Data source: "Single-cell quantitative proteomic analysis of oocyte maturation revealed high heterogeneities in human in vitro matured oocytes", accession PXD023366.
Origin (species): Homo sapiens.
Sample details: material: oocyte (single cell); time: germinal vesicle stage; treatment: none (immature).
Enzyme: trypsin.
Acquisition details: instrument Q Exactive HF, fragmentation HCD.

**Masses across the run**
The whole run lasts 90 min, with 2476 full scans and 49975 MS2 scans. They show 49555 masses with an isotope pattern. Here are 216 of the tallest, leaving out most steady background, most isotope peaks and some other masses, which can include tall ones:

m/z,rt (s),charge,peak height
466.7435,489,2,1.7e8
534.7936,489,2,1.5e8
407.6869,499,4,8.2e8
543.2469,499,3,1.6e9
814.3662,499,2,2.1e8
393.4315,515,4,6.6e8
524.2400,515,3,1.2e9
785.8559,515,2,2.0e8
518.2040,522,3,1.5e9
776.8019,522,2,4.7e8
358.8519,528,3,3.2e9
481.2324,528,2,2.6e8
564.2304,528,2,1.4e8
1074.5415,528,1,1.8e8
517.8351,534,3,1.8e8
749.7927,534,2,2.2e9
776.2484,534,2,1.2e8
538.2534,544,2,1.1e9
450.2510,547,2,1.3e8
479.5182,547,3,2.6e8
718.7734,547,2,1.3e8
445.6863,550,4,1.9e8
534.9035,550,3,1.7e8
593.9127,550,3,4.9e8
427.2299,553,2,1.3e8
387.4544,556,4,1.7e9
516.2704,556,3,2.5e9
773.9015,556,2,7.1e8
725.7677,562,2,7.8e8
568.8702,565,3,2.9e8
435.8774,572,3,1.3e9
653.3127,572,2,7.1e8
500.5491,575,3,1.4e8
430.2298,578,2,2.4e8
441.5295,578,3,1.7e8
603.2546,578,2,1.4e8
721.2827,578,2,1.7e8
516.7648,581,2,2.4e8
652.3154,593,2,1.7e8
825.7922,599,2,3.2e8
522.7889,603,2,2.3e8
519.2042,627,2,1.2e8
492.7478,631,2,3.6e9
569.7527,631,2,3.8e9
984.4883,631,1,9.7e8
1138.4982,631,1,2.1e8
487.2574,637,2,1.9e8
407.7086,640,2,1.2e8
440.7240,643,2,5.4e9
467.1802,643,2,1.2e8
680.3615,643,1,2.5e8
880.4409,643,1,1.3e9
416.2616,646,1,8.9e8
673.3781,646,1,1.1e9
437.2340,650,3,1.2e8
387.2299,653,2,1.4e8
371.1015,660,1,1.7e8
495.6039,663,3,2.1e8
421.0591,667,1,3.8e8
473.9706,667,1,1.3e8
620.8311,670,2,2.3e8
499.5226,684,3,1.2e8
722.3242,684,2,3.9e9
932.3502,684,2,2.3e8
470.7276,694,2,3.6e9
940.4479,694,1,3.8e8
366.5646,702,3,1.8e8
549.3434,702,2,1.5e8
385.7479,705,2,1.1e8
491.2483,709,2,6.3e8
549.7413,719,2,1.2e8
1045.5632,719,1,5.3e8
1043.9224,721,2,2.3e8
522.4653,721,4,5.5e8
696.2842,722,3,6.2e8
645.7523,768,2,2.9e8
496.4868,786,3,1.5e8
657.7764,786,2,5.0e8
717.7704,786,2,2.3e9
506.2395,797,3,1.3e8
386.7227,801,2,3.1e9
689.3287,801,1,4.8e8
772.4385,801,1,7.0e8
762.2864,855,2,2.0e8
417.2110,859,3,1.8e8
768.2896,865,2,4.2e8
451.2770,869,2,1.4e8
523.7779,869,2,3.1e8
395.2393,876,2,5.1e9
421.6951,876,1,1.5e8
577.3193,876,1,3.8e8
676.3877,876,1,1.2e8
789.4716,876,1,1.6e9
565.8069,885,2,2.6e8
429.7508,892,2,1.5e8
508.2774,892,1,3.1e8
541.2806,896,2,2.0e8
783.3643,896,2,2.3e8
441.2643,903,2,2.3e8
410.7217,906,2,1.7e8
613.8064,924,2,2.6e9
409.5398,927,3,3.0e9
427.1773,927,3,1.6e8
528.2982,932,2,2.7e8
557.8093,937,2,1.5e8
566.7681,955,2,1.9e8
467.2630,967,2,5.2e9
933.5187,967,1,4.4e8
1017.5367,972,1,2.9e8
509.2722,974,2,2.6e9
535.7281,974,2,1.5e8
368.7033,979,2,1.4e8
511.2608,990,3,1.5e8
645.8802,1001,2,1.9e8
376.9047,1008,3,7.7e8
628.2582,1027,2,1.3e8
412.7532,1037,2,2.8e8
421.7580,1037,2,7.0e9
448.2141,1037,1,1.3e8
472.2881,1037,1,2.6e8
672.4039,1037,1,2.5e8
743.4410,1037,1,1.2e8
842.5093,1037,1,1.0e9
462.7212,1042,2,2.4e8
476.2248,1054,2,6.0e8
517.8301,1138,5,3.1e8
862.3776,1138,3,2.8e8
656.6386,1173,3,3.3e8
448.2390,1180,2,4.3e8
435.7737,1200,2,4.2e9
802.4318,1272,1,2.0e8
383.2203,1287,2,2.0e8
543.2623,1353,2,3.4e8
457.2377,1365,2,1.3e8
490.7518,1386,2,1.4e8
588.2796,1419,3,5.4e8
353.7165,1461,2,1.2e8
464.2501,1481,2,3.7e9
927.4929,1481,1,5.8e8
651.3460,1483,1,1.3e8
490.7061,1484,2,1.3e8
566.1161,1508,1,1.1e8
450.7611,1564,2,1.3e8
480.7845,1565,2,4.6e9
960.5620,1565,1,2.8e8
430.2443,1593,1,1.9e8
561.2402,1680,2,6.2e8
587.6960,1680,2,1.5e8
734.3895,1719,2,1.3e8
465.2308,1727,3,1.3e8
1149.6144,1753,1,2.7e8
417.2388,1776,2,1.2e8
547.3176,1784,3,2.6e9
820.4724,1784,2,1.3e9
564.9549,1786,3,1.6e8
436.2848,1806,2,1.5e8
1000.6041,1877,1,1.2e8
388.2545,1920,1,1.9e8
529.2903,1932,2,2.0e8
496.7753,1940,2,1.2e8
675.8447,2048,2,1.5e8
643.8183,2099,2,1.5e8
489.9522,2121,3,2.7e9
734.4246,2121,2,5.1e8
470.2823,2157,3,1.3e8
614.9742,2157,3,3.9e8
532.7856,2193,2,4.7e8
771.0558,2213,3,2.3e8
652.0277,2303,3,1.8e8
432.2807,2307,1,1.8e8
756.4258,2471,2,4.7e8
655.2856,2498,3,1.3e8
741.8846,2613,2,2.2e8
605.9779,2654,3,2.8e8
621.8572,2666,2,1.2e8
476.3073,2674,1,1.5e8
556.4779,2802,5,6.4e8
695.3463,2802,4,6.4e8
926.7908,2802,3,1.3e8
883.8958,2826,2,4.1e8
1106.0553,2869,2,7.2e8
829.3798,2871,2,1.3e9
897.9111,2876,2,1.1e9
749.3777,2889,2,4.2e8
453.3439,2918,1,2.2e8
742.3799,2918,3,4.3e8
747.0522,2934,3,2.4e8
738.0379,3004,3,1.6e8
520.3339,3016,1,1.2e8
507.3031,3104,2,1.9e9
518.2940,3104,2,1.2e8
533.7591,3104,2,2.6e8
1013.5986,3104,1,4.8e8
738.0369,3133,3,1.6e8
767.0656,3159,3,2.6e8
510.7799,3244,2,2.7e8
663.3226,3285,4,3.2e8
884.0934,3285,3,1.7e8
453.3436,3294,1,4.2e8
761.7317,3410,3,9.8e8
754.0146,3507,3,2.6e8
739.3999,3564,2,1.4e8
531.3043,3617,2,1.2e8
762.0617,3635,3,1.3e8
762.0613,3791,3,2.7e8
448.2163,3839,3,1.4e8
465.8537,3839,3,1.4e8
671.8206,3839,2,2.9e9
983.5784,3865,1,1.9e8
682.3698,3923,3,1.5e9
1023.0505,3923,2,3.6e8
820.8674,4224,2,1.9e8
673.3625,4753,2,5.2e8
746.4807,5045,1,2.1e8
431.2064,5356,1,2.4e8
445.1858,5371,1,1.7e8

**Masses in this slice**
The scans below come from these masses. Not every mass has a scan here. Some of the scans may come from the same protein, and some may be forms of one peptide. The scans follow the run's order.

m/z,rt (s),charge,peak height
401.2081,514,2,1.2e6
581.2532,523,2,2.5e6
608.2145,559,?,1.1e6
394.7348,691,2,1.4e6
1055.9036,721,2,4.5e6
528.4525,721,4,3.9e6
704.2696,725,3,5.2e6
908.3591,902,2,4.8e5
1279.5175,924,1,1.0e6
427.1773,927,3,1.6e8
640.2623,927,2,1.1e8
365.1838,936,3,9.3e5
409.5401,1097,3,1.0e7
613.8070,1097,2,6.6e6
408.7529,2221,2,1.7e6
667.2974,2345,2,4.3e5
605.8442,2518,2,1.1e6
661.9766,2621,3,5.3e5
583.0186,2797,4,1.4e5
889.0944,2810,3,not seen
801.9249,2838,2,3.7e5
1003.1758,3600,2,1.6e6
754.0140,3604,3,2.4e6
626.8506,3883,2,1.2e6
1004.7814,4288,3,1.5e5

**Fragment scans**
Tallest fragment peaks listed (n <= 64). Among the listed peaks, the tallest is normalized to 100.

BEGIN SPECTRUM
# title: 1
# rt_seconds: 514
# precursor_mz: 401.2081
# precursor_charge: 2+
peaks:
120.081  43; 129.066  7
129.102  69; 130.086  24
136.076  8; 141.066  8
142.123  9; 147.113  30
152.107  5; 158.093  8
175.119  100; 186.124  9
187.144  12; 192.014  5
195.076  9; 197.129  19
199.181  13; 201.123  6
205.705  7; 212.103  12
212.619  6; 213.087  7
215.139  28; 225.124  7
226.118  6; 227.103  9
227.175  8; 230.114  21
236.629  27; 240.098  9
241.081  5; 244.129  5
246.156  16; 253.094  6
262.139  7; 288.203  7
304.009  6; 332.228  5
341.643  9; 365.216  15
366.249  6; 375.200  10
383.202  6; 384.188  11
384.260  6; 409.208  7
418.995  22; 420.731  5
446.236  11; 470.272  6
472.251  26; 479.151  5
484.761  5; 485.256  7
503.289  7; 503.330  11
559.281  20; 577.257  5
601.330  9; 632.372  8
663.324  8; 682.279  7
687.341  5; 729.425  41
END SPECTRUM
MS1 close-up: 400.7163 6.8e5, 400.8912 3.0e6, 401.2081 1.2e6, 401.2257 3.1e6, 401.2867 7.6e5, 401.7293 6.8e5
Assignment: ELSPEAR (firm, 98%)
From: Coiled-coil domain-containing protein 167 (CCDC167, Q9P0B6)
Interpreted peaks: {"158.093": "y(1)-NH3+", "175.119": "y(1)+", "215.139": "a(2)+", "225.124": "b(2)-H2O+", "236.629": "y(4)++", "246.156": "y(2)+", "375.200": "y(3)+", "409.208": "b(4)-H2O+", "472.251": "y(4)+", "559.281": "y(5)+"}

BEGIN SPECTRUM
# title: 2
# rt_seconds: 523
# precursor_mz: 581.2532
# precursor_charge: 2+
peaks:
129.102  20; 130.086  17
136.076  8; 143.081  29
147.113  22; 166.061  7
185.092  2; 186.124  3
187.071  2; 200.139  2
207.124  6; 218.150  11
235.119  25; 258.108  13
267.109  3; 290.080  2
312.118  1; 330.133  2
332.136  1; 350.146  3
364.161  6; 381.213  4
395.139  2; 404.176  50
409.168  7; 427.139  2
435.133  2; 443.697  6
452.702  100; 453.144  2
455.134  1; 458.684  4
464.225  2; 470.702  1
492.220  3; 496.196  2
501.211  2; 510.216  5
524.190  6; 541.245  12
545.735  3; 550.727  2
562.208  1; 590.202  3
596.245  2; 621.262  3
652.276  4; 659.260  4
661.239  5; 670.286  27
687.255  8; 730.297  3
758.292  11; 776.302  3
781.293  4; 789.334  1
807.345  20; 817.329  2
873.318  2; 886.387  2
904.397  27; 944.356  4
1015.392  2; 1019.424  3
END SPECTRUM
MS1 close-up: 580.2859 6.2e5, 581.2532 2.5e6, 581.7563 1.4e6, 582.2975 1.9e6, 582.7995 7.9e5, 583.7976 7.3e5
Assignment: AADPHEC[+57.0215]YAK (firm, 99%)
From: Albumin (ALB, P02768)
Interpreted peaks: {"129.102": "y(1)-H2O+", "130.086": "y(1)-NH3+", "136.076": "imm Y", "143.081": "b(2)+", "147.113": "y(1)+", "187.071": "int(AD)", "200.139": "y(2)-H2O+", "207.124": "int(PH-CO)", "218.150": "y(2)+", "235.119": "int(PH)", "258.108": "b(3)+", "267.109": "int(HE)", "290.080": "int(EC[+57.0215])", "350.146": "int(DPH)", "364.161": "int(PHE)", "381.213": "y(3)+", "395.139": "int(C[+57.0215]YA)", "404.176": "y(6)++", "427.139": "int(HEC[+57.0215])", "435.133": "int(EC[+57.0215]Y-H2O)", "443.697": "y(7)-H2O++", "452.702": "y(7)++", "453.144": "int(EC[+57.0215]Y)", "464.225": "a(5)+", "492.220": "b(5)+", "501.211": "y(8)-H2O++", "510.216": "y(8)++", "524.190": "int(PHEC[+57.0215])", "541.245": "y(4)+", "545.735": "y(9)++", "590.202": "int(HEC[+57.0215]Y)", "621.262": "b(6)+", "652.276": "y(5)-H2O+", "670.286": "y(5)+", "687.255": "int(PHEC[+57.0215]Y)", "758.292": "int(PHEC[+57.0215]YA)", "781.293": "b(7)+", "789.334": "y(6)-H2O+", "807.345": "y(6)+", "886.387": "y(7)-H2O+", "904.397": "y(7)+", "944.356": "b(8)+", "1015.392": "b(9)+", "1019.424": "y(8)+"}

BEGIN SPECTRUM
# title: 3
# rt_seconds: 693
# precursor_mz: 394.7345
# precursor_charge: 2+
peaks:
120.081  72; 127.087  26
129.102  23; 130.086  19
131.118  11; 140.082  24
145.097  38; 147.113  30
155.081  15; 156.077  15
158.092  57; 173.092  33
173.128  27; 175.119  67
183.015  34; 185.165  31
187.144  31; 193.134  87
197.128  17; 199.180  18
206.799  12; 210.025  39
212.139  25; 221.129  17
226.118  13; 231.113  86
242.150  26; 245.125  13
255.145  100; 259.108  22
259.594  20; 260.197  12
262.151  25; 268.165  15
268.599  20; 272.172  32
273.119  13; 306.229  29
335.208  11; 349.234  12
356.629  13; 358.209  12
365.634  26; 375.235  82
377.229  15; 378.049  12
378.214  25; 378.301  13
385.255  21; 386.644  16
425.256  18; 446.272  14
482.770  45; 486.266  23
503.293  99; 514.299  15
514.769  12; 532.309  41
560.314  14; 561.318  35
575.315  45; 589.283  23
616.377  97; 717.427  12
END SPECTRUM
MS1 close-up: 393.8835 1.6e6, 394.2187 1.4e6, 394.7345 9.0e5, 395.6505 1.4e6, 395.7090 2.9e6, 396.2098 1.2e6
Assignment: ATLQLSR (firm, 99%)
From: Dipeptidase 1 (DPEP1, P16444)
Interpreted peaks: {"145.097": "a(2)+", "155.081": "b(2)-H2O+", "158.092": "y(1)-NH3+", "173.092": "b(2)+", "175.119": "y(1)+", "245.125": "y(2)-NH3+", "262.151": "y(2)+", "268.165": "b(3)-H2O+", "358.209": "y(3)-NH3+", "375.235": "y(3)+", "486.266": "y(4)-NH3+", "503.293": "y(4)+", "616.377": "y(5)+", "717.427": "y(6)+"}

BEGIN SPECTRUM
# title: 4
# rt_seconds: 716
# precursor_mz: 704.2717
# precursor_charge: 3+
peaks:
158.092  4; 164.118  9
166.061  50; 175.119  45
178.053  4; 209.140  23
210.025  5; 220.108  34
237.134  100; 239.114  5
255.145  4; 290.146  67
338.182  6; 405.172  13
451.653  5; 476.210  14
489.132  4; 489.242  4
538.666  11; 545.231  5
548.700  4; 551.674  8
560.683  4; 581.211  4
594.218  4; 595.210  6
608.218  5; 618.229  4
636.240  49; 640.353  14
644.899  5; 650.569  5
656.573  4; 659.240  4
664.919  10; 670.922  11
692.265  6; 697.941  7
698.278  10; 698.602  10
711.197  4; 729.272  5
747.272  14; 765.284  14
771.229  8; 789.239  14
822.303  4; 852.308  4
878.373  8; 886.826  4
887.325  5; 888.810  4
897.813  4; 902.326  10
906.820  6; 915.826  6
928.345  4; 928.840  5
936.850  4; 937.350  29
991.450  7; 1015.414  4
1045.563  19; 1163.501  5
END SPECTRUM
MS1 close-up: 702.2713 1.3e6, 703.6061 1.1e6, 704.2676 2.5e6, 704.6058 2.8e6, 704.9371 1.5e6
Assignment: VHTEC[+57.0215]C[+57.0215]HGDLLEC[+57.0215]ADDR, carrying an aluminium ion in place of three protons (+23.958 Da) at an undetermined site (good, 90%)
From: Albumin (ALB, P02768)
Interpreted peaks: {"158.092": "y(1)-NH3+", "175.119": "y(1)+", "209.140": "a(2)+", "237.134": "b(2)+", "239.114": "int(HT)", "290.146": "y(2)+", "338.182": "b(3)+", "405.172": "y(3)+", "476.210": "y(4)+", "545.231": "y(9)-NH3++", "551.674": "b(9)-H2O++", "560.683": "b(9)++", "608.218": "b(10)-H2O++", "618.229": "y(5)-H2O+", "636.240": "y(5)+", "729.272": "b(12)-H2O++", "747.272": "y(6)-H2O+", "765.284": "y(6)+", "878.373": "y(7)+", "902.326": "b(15)-H2O++", "928.840": "y(15)-H2O++", "991.450": "y(8)+", "1163.501": "y(10)+"}

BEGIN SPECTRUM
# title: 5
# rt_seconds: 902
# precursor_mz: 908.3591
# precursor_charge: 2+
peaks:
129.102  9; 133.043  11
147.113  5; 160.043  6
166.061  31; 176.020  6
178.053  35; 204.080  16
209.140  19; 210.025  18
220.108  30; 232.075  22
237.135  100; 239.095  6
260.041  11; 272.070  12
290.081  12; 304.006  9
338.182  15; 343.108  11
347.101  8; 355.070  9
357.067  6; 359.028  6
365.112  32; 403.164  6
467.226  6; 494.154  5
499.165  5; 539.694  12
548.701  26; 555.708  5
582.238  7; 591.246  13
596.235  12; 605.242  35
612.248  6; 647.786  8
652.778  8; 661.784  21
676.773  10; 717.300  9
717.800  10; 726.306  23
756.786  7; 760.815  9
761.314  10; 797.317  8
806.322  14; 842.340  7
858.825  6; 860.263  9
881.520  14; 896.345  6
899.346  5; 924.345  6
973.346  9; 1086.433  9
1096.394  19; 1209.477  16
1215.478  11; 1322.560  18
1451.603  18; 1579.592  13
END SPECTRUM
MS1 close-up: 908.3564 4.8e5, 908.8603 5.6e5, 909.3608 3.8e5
Assignment: VHTEC[+57.0215]C[+57.0215]HGDLLEC[+57.0215]AD (firm, 99%)
From: Albumin (ALB, P02768)
Interpreted peaks: {"133.043": "imm C(cam)", "204.080": "int(C[+57.0215]A-CO)", "209.140": "a(2)+", "232.075": "int(C[+57.0215]A)", "237.135": "b(2)+", "272.070": "int(EC[+57.0215]-H2O)", "290.081": "int(EC[+57.0215])", "338.182": "b(3)+", "347.101": "y(3)-H2O+", "365.112": "y(3)+", "403.164": "int(LEC[+57.0215])", "467.226": "b(4)+", "494.154": "y(4)+", "539.694": "b(9)-H2O++", "548.701": "b(9)++", "596.235": "b(10)-H2O++", "605.242": "b(10)++", "652.778": "b(11)-H2O++", "661.784": "b(11)++", "717.300": "b(12)-H2O++", "717.800": "b(12)-H2O++ isotope", "726.306": "b(12)++", "797.317": "b(13)-H2O++", "806.322": "b(13)++", "858.825": "y(14)++", "896.345": "a(7)+", "899.346": "precursor-H2O++", "924.345": "b(7)+", "1096.394": "b(9)+", "1209.477": "b(10)+", "1322.560": "b(11)+", "1451.603": "b(12)+", "1579.592": "y(13)+"}

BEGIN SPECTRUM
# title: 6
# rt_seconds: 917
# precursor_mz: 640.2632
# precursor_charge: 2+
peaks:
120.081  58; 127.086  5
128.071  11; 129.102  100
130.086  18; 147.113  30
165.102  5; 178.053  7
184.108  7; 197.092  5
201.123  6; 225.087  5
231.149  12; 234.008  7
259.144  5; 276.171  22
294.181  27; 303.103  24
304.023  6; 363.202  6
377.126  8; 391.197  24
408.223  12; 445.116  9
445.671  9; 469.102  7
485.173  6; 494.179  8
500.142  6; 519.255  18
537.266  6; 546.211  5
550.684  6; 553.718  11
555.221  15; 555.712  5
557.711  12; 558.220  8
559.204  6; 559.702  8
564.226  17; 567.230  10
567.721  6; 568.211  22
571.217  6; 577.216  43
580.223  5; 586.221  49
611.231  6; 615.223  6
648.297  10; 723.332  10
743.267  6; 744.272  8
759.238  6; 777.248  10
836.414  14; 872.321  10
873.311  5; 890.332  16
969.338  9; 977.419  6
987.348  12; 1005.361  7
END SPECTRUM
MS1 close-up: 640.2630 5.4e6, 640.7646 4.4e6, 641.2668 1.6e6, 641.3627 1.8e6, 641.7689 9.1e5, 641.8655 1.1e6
Assignment: FKDLGEENFK plus an iron(III) ion in place of three protons (+52.911 Da), site not determined (good, 90%)
From: Albumin (ALB, P02768)
Interpreted peaks: {"120.081": "imm F", "129.102": "y(1)-H2O+", "130.086": "y(1)-NH3+", "147.113": "y(1)+", "259.144": "b(2)-NH3+", "276.171": "b(2)+", "294.181": "y(2)+", "391.197": "y(3)-NH3+", "408.223": "y(3)+", "519.255": "y(4)-H2O+", "537.266": "y(4)+", "558.220": "y(9)-NH3++", "648.297": "y(5)-H2O+", "723.332": "y(6)+", "836.414": "y(7)+"}

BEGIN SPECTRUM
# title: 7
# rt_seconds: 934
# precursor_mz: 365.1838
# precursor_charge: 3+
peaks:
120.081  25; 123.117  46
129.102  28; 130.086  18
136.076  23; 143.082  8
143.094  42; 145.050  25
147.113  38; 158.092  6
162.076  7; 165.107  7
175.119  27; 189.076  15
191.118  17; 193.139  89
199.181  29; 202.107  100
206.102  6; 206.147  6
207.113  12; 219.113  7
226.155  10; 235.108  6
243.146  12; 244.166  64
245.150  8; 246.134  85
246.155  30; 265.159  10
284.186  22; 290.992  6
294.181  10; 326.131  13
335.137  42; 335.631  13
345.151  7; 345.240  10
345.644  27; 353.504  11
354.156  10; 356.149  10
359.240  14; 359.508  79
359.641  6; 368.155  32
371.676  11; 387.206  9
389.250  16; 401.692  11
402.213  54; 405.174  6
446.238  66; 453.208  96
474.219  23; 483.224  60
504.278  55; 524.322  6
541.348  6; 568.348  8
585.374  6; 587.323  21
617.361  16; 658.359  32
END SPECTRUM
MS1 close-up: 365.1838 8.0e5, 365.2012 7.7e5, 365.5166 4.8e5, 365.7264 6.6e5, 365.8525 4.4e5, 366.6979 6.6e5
Assignment: KYLYEIAR with a calcium ion in place of two protons (+37.947 Da); the site is not settled (good, 90%)
From: Albumin (ALB, P02768)
Interpreted peaks: {"136.076": "imm Y", "158.092": "y(1)-NH3+", "175.119": "y(1)+", "246.155": "y(2)+", "345.151": "y(5)++", "359.240": "y(3)+", "359.508": "precursor-NH3+++", "359.641": "b(5)-NH3++", "368.155": "b(5)++", "401.692": "y(6)++", "474.219": "y(7)-H2O++", "483.224": "y(7)++"}

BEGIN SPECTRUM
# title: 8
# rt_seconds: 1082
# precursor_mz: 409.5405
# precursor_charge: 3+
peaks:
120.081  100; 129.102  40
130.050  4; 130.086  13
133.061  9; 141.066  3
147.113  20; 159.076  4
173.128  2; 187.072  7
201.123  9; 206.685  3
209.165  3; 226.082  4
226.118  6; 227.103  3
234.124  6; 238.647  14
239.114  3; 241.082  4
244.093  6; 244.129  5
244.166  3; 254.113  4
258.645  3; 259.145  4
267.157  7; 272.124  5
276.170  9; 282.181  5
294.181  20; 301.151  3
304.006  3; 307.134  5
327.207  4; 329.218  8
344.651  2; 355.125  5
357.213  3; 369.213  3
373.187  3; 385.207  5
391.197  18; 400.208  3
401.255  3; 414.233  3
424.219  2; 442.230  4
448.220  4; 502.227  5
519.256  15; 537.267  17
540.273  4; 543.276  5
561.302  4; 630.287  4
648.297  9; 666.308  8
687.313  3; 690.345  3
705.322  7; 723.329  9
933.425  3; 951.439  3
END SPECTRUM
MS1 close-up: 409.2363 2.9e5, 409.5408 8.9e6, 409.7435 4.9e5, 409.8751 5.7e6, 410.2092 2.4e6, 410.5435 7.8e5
Compared with scan 6, the neutral mass is about 52.91 Da lighter. The peaks in common include scan 6's b(2)+, y(1)+, y(2)+, y(4)+ and y(6)+.
Assignment: FKDLGEENFK (firm, 99%)
From: Albumin (ALB, P02768)
Interpreted peaks: {"120.081": "imm F", "129.102": "y(1)-H2O+", "130.086": "y(1)-NH3+", "147.113": "y(1)+", "159.076": "int(GE-CO)", "187.072": "int(GE)", "226.082": "int(EN-H2O)", "244.093": "int(EN)", "244.129": "b(4)-NH3++", "259.145": "b(2)-NH3+", "276.170": "b(2)+", "294.181": "y(2)+", "357.213": "int(KDL)", "373.187": "b(3)-H2O+", "391.197": "b(3)+", "414.233": "int(KDLG)", "519.256": "y(4)-H2O+", "537.267": "y(4)+", "540.273": "y(9)++", "561.302": "b(5)+", "648.297": "y(5)-H2O+", "666.308": "y(5)+", "690.345": "b(6)+", "705.322": "y(6)-H2O+", "723.329": "y(6)+", "933.425": "b(8)+", "951.439": "y(8)+"}

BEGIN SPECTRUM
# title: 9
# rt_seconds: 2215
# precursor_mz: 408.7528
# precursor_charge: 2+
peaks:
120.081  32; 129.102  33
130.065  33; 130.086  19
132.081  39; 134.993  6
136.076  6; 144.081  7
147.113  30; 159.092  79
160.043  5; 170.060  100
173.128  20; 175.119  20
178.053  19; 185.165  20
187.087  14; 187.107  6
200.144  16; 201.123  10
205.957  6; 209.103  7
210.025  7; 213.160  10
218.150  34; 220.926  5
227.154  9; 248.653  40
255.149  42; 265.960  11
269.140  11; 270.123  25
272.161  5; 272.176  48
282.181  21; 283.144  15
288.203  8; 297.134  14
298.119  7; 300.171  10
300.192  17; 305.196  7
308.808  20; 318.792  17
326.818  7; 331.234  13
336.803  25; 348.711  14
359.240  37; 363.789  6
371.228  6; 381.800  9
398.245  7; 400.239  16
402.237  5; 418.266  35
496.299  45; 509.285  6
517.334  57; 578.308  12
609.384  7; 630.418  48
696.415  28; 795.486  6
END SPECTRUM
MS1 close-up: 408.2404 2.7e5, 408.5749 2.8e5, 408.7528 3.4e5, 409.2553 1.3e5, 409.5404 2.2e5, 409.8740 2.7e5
Assignment: WLVSLAK (firm, 99%)
From: Eukaryotic translation initiation factor 4E type 1B (EIF4E1B, A6NMX2)
Interpreted peaks: {"129.102": "y(1)-H2O+", "130.086": "y(1)-NH3+", "147.113": "y(1)+", "159.092": "imm W", "201.123": "y(2)-NH3+", "218.150": "y(2)+", "272.161": "int(SLA)", "272.176": "a(2)+", "282.181": "int(LVS-H2O)", "300.171": "b(2)+", "300.192": "int(LVS)", "331.234": "y(3)+", "371.228": "int(VSLA)", "400.239": "precursor-NH3++", "418.266": "y(4)+", "517.334": "y(5)+", "630.418": "y(6)+"}

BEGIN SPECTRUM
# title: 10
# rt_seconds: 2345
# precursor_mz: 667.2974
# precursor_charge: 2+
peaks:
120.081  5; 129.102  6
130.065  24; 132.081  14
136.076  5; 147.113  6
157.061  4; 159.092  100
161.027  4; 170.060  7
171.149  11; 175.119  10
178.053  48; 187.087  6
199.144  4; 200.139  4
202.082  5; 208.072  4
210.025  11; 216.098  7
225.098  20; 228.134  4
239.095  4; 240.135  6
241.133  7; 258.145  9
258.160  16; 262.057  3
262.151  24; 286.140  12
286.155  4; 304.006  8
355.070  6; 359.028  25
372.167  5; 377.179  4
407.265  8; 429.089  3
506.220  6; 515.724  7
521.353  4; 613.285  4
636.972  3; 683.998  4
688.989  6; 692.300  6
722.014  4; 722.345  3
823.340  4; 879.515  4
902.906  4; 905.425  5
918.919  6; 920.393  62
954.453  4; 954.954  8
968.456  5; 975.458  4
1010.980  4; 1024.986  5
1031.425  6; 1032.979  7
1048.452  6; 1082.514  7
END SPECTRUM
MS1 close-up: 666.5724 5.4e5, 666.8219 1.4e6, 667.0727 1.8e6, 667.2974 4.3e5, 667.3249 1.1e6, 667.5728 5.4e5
Assignment: DGIQPMWEDSR (firm, 99%)
From: Eukaryotic translation initiation factor 4E type 1B (EIF4E1B, A6NMX2)
Interpreted peaks: {"159.092": "imm W", "175.119": "y(1)+", "258.145": "a(3)+", "262.151": "y(2)+", "286.140": "b(3)+", "377.179": "y(3)+", "506.220": "y(4)+", "515.724": "y(8)-H2O++", "692.300": "y(5)+", "823.340": "y(6)+", "920.393": "y(7)+", "1031.425": "y(8)-NH3+", "1048.452": "y(8)+"}

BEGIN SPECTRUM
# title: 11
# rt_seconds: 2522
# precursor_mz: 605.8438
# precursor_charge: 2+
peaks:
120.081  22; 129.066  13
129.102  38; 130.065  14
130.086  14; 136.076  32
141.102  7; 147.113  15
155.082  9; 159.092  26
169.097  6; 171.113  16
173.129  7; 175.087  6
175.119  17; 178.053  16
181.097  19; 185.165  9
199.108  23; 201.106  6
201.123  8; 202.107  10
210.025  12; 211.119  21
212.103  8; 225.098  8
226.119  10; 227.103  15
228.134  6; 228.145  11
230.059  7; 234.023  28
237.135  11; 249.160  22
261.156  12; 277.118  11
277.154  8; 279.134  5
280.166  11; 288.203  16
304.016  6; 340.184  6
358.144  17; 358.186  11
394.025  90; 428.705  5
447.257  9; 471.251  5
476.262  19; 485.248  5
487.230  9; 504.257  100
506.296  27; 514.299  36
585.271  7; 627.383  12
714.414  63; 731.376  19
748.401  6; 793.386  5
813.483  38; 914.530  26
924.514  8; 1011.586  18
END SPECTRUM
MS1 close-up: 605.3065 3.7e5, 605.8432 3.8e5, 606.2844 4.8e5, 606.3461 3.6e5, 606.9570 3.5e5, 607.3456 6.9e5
Assignment: AGAPTVSLPELR (firm, 99%)
From: Thiosulfate:glutathione sulfurtransferase (TSTD1, Q8NFU3)
Interpreted peaks: {"129.066": "b(2)+", "175.119": "y(1)+", "226.119": "int(GAP)", "288.203": "y(2)+", "340.184": "int(LPE)", "506.296": "y(9)++", "514.299": "y(4)+", "627.383": "y(5)+", "714.414": "y(6)+", "813.483": "y(7)+", "914.530": "y(8)+", "1011.586": "y(9)+"}

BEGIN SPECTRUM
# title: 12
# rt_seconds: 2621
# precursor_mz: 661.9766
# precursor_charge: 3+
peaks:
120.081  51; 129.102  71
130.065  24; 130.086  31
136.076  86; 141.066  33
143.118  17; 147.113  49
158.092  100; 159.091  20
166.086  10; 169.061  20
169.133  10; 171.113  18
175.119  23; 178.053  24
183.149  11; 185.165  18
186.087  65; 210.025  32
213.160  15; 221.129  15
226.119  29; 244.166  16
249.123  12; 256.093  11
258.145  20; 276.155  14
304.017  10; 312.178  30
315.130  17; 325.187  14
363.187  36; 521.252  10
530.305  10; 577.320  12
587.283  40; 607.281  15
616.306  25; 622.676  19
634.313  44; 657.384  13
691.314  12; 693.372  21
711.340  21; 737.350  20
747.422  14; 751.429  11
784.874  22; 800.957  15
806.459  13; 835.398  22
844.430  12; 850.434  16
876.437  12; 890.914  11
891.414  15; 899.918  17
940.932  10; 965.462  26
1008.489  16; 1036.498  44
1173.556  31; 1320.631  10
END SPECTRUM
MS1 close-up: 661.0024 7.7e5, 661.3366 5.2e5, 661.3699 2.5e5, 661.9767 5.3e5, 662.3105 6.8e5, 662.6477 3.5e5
Assignment: NAETFTFHADIC[+57.0215]TLSEK (firm, 99%)
From: Albumin (ALB, P02768)
Interpreted peaks: {"120.081": "imm F", "129.102": "y(1)-H2O+", "130.086": "y(1)-NH3+", "147.113": "y(1)+", "158.092": "a(2)+", "169.061": "b(2)-NH3+", "186.087": "b(2)+", "221.129": "int(TF-CO)", "249.123": "int(TF)", "258.145": "y(2)-H2O+", "276.155": "y(2)+", "315.130": "b(3)+", "363.187": "y(3)+", "577.320": "y(5)+", "587.283": "y(10)++", "711.340": "y(12)++", "737.350": "y(6)+", "784.874": "y(13)++", "835.398": "y(14)++", "850.434": "y(7)+", "890.914": "y(15)-H2O++", "891.414": "y(15)-NH3++", "899.918": "y(15)++", "965.462": "y(8)+", "1036.498": "y(9)+", "1173.556": "y(10)+", "1320.631": "y(11)+"}

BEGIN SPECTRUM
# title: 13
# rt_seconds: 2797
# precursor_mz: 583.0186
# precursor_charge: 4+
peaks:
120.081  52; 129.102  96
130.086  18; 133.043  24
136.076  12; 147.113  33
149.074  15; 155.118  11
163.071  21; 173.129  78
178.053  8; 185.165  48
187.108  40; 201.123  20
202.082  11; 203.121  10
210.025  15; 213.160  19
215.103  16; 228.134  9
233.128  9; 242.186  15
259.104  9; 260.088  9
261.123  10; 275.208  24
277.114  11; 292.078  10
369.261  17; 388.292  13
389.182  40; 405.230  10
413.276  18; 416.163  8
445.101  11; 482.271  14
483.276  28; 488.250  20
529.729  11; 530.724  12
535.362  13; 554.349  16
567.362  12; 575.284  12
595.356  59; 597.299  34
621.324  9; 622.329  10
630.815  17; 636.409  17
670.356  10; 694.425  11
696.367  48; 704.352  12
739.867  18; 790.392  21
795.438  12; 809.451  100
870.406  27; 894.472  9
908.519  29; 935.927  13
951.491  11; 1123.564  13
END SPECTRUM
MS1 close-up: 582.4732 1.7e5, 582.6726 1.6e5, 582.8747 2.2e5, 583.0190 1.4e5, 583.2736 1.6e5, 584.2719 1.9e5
Assignment: EVDVM[+15.9949]C[+57.0215]TAFHDNEETFLKK (firm, 99%)
From: Albumin (ALB, P02768)
Interpreted peaks: {"120.081": "imm F", "129.102": "y(1)-H2O+", "130.086": "y(1)-NH3+", "133.043": "imm C(cam)", "147.113": "y(1)+", "201.123": "a(2)+", "275.208": "y(2)+", "388.292": "y(3)+", "535.362": "y(4)+", "630.815": "y(10)++", "636.409": "y(5)+", "704.352": "y(11)++", "739.867": "y(12)++", "790.392": "y(13)++", "870.406": "y(14)++", "1123.564": "y(9)+"}

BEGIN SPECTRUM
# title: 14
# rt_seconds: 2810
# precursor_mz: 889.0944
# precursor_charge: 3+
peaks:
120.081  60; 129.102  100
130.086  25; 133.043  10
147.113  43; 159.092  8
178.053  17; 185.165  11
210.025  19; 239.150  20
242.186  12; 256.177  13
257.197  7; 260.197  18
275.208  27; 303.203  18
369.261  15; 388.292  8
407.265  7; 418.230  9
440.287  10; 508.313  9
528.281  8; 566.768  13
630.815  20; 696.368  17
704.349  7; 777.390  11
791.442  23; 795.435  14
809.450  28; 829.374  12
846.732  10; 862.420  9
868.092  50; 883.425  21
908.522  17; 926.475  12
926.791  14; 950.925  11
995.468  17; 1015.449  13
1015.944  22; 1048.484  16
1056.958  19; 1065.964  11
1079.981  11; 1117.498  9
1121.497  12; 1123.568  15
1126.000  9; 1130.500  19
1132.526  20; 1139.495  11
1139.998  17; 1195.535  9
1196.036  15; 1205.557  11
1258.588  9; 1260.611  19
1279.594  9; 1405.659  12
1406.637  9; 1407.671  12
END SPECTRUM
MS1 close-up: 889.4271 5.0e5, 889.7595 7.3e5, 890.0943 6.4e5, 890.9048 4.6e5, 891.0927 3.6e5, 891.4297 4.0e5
Against scan 13, this peptide measures about 336.22 Da heavier. The peaks in common include scan 13's y(1)+, y(2)+, y(3)+, y(9)+, y(10)++ and y(11)++.
Assignment: VRPEVDVMC[+57.0215]TAFHDNEETFLKK (firm, 99%)
From: Albumin (ALB, P02768)
Interpreted peaks: {"120.081": "b(2)-NH3++", "129.102": "y(1)-H2O+", "130.086": "y(1)-NH3+", "133.043": "imm C(cam)", "147.113": "y(1)+", "239.150": "b(2)-NH3+", "242.186": "int(LK)", "256.177": "b(2)+", "257.197": "y(2)-H2O+", "275.208": "y(2)+", "388.292": "y(3)+", "630.815": "y(10)++", "696.368": "b(6)+", "704.349": "y(11)++", "795.435": "b(7)+", "829.374": "b(14)++", "883.425": "precursor-NH3+++", "926.475": "b(8)+", "950.925": "b(16)++", "1015.449": "b(17)++", "1015.944": "b(17)++ isotope", "1056.958": "b(18)-H2O++", "1065.964": "b(18)++", "1123.568": "y(9)+", "1130.500": "b(19)-H2O++", "1139.495": "b(19)++", "1139.998": "b(19)++ isotope", "1196.036": "b(20)++", "1205.557": "y(20)++", "1258.588": "b(11)+", "1260.611": "y(10)+", "1405.659": "b(12)+"}

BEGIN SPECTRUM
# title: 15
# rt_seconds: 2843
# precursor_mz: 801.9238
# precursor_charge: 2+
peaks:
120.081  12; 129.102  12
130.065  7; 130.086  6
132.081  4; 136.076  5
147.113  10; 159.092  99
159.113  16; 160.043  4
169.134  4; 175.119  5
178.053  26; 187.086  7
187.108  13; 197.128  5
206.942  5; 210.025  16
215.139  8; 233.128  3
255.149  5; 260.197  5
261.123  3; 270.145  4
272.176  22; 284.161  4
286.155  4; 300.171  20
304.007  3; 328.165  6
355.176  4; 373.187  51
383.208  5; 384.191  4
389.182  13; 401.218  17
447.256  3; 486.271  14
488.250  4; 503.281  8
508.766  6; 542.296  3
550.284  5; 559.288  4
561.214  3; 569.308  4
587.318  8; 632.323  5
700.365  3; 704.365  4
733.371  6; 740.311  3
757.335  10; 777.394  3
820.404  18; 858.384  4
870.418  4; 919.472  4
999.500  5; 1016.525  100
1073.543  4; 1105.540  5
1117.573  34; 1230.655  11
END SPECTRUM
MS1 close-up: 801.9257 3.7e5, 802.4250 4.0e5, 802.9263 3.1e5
Assignment: SVWLTPVSTENEIK (firm, 99%)
From: Oocyte-secreted protein 2 (OOSP2, Q86WS3)
Interpreted peaks: {"129.102": "y(1)-H2O+", "130.086": "y(1)-NH3+", "147.113": "y(1)+", "159.092": "imm W", "159.113": "a(2)+", "169.134": "int(PV-CO)", "187.108": "b(2)+", "197.128": "int(PV)", "215.139": "int(LT)", "260.197": "y(2)+", "272.176": "int(WL-CO)", "284.161": "int(PVS)", "286.155": "int(VW)", "300.171": "int(WL)", "355.176": "b(3)-H2O+", "373.187": "b(3)+", "383.208": "int(WLT-H2O)", "401.218": "int(WLT)", "486.271": "b(4)+", "503.281": "y(4)+", "508.766": "y(9)++", "550.284": "y(10)-H2O++", "559.288": "y(10)++", "569.308": "b(5)-H2O+", "587.318": "b(5)+", "632.323": "y(5)+", "700.365": "y(12)-NH3++", "733.371": "y(6)+", "820.404": "y(7)+", "919.472": "y(8)+", "999.500": "y(9)-NH3+", "1016.525": "y(9)+", "1117.573": "y(10)+", "1230.655": "y(11)+"}

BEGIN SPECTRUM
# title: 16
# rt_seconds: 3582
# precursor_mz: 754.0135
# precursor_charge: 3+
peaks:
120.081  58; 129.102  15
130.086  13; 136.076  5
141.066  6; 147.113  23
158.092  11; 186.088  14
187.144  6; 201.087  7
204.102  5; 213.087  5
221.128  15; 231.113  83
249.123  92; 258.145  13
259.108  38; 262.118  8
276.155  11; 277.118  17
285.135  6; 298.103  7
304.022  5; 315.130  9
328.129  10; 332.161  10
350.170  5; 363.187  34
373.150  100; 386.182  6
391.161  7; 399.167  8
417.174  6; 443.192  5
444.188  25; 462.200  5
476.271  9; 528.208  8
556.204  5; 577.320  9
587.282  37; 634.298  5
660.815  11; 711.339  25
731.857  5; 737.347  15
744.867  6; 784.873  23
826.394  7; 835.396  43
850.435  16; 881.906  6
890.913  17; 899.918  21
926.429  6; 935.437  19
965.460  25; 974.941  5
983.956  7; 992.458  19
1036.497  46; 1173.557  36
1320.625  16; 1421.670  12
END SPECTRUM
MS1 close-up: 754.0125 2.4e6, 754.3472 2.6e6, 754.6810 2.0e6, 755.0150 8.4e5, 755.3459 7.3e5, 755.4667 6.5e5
Against scan 12, this peptide measures about 276.11 Da heavier. Recurring here: scan 12's y(9)+, y(10)+, y(10)++, y(11)+, y(12)++, y(13)++, y(14)++ and y(15)++. Shifted by that mass: scan 12's b(2)+ to 462.200 (b(4)+ here).
Assignment: EFNAETFTFHADIC[+57.0215]TLSEK (firm, 99%)
From: Albumin (ALB, P02768)
Interpreted peaks: {"120.081": "imm F", "129.102": "y(1)-H2O+", "130.086": "y(1)-NH3+", "147.113": "y(1)+", "158.092": "int(NA-CO)", "186.088": "int(NA)", "201.087": "int(AE)", "249.123": "a(2)+", "258.145": "y(2)-H2O+", "259.108": "b(2)-H2O+", "262.118": "int(FN)", "276.155": "y(2)+", "277.118": "b(2)+", "285.135": "int(FH)", "315.130": "int(NAE)", "332.161": "int(TFT-H2O)", "350.170": "int(TFT)", "363.187": "y(3)+", "373.150": "b(3)-H2O+", "386.182": "int(TFH)", "391.161": "b(3)+", "444.188": "b(4)-H2O+", "462.200": "b(4)+", "476.271": "y(4)+", "577.320": "y(5)+", "587.282": "y(10)++", "660.815": "y(11)++", "711.339": "y(12)++", "737.347": "y(6)+", "784.873": "y(13)++", "826.394": "y(14)-H2O++", "835.396": "y(14)++", "850.435": "y(7)+", "890.913": "y(15)-H2O++", "899.918": "y(15)++", "926.429": "y(16)-H2O++", "935.437": "y(16)++", "965.460": "y(8)+", "992.458": "y(17)++", "1036.497": "y(9)+", "1173.557": "y(10)+", "1320.625": "y(11)+", "1421.670": "y(12)+"}

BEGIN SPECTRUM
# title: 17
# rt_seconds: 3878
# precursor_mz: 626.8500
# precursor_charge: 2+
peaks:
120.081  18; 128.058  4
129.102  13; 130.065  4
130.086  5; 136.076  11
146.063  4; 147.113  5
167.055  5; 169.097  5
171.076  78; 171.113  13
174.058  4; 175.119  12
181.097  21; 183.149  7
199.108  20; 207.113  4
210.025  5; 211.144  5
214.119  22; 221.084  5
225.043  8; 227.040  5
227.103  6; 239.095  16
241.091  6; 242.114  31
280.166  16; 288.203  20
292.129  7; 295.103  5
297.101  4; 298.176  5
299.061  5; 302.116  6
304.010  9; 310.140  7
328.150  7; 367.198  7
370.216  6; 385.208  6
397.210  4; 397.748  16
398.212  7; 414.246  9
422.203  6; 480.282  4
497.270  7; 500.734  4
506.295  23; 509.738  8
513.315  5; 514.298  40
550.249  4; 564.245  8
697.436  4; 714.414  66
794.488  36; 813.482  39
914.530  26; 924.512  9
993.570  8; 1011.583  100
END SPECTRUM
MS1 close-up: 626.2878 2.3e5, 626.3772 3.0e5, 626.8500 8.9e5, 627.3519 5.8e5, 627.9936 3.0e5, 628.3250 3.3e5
Relative to scan 11, this peptide measures about 42.01 Da heavier. The peaks in common include that scan's y(1)+, y(2)+, y(4)+, y(6)+, y(7)+, y(8)+, y(9)+ and y(9)++. Moved by the same mass: that scan's b(2)+ to 171.076.
Assignment: [+42.0106]-AGAPTVSLPELR (firm, 99%)
From: Thiosulfate:glutathione sulfurtransferase (TSTD1, Q8NFU3)
Interpreted peaks: {"169.097": "int(AP)", "171.076": "b(2)+", "171.113": "int(PT-CO)", "175.119": "y(1)+", "181.097": "int(PT-H2O)", "183.149": "int(LP-CO)", "199.108": "int(PT)", "211.144": "int(LP)", "214.119": "a(3)+", "227.103": "int(PE)", "242.114": "b(3)+", "280.166": "int(PTV-H2O)", "288.203": "y(2)+", "298.176": "int(PTV)", "385.208": "int(PTVS)", "422.203": "b(5)-H2O+", "497.270": "y(4)-NH3+", "506.295": "y(9)++", "514.298": "y(4)+", "714.414": "y(6)+", "813.482": "y(7)+", "914.530": "y(8)+", "993.570": "y(9)-H2O+", "1011.583": "y(9)+"}

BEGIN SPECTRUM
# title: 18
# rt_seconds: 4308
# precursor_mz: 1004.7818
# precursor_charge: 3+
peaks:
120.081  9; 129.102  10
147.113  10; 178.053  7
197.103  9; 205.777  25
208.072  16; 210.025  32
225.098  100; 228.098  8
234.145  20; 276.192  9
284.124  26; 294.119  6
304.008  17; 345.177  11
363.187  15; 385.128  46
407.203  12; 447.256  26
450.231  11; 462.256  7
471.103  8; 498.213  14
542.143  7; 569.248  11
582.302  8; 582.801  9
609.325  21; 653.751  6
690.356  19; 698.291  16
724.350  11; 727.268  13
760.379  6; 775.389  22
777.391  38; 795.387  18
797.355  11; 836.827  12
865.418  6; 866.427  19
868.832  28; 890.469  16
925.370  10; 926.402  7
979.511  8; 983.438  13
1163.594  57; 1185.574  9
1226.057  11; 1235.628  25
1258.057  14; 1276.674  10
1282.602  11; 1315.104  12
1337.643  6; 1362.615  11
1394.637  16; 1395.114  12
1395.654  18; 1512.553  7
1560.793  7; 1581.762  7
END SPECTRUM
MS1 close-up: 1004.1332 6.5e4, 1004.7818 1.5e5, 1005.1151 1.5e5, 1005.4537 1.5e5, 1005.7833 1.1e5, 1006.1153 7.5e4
Assignment: SHC[+57.0215]IAEVENDEM[+15.9949]PADLPSLAADFVESK and a sodium ion in place of a proton (+21.982 Da), position not fixed by the fragments (good, 90%)
From: Albumin (ALB, P02768)
Interpreted peaks: {"120.081": "imm F", "129.102": "y(1)-H2O+", "147.113": "y(1)+", "197.103": "a(2)+", "225.098": "b(2)+", "234.145": "y(2)+", "284.124": "int(PAD)", "345.177": "y(3)-H2O+", "363.187": "y(3)+", "385.128": "b(3)+", "462.256": "y(4)+", "498.213": "b(4)+", "569.248": "b(5)+", "582.302": "y(11)++", "582.801": "y(11)++ isotope", "609.325": "y(5)+", "653.751": "b(11)++", "698.291": "b(6)+", "724.350": "y(6)+", "727.268": "b(12)++", "795.387": "y(7)+", "797.355": "b(7)+", "866.427": "y(8)+", "868.832": "b(15)++", "925.370": "b(16)++", "926.402": "b(8)+", "979.511": "y(9)+", "1163.594": "y(11)+", "1226.057": "y(23)-CH4SO++", "1258.057": "y(23)++", "1276.674": "y(12)+"}

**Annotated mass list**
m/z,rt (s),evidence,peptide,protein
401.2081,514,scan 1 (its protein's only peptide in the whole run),ELSPEAR,CCDC167 (rests on one peptide)
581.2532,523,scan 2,AADPHEC[+57.0215]YAK,ALB
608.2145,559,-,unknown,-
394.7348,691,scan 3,ATLQLSR,DPEP1
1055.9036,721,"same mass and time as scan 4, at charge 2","VHTEC[+57.0215]C[+57.0215]HGDLLEC[+57.0215]ADDR and an aluminium ion in place of three protons (+23.958 Da), position not fixed by the fragments",ALB
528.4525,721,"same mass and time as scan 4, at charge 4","VHTEC[+57.0215]C[+57.0215]HGDLLEC[+57.0215]ADDR, carrying an aluminium ion in place of three protons (+23.958 Da) at an undetermined site",ALB
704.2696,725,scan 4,"VHTEC[+57.0215]C[+57.0215]HGDLLEC[+57.0215]ADDR plus an aluminium ion in place of three protons (+23.958 Da), site not determined",ALB
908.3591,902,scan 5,VHTEC[+57.0215]C[+57.0215]HGDLLEC[+57.0215]AD,ALB
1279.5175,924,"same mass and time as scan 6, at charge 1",FKDLGEENFK with an iron(III) ion in place of three protons (+52.911 Da) (unlocalised),ALB
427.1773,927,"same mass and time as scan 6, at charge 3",FKDLGEENFK + an iron(III) ion in place of three protons (+52.911 Da) (site open),ALB
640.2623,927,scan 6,"FKDLGEENFK plus an iron(III) ion in place of three protons (+52.911 Da), site not determined",ALB
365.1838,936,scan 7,KYLYEIAR with a calcium ion in place of two protons (+37.947 Da) (unlocalised),ALB
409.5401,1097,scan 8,FKDLGEENFK,ALB
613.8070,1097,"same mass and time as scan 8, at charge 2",FKDLGEENFK,ALB
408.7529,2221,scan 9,WLVSLAK,EIF4E1B
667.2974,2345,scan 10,DGIQPMWEDSR,EIF4E1B
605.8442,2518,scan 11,AGAPTVSLPELR,TSTD1
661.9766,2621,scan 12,NAETFTFHADIC[+57.0215]TLSEK,ALB
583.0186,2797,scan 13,EVDVM[+15.9949]C[+57.0215]TAFHDNEETFLKK,ALB
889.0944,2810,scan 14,VRPEVDVMC[+57.0215]TAFHDNEETFLKK,ALB
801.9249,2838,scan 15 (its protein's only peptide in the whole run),SVWLTPVSTENEIK,OOSP2 (rests on one peptide)
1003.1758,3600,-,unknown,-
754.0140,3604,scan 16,EFNAETFTFHADIC[+57.0215]TLSEK,ALB
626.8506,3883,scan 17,[+42.0106]-AGAPTVSLPELR,TSTD1
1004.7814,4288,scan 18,SHC[+57.0215]IAEVENDEM[+15.9949]PADLPSLAADFVESK + a sodium ion in place of a proton (+21.982 Da) (site open),ALB

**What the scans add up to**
- Scans 2, 4, 5, 6, 7, 8, 12, 13, 14, 16 and 18: 10 peptides of Albumin (ALB, P02768). These scans cover residues 35-44, 140-168, 265-281, 311-337, 387-396 and 525-543 of its 609 residues.
- Scans 9 and 10: 2 peptides of Eukaryotic translation initiation factor 4E type 1B (EIF4E1B, A6NMX2). These scans cover residues 121-131 and 138-144 of its 242 residues.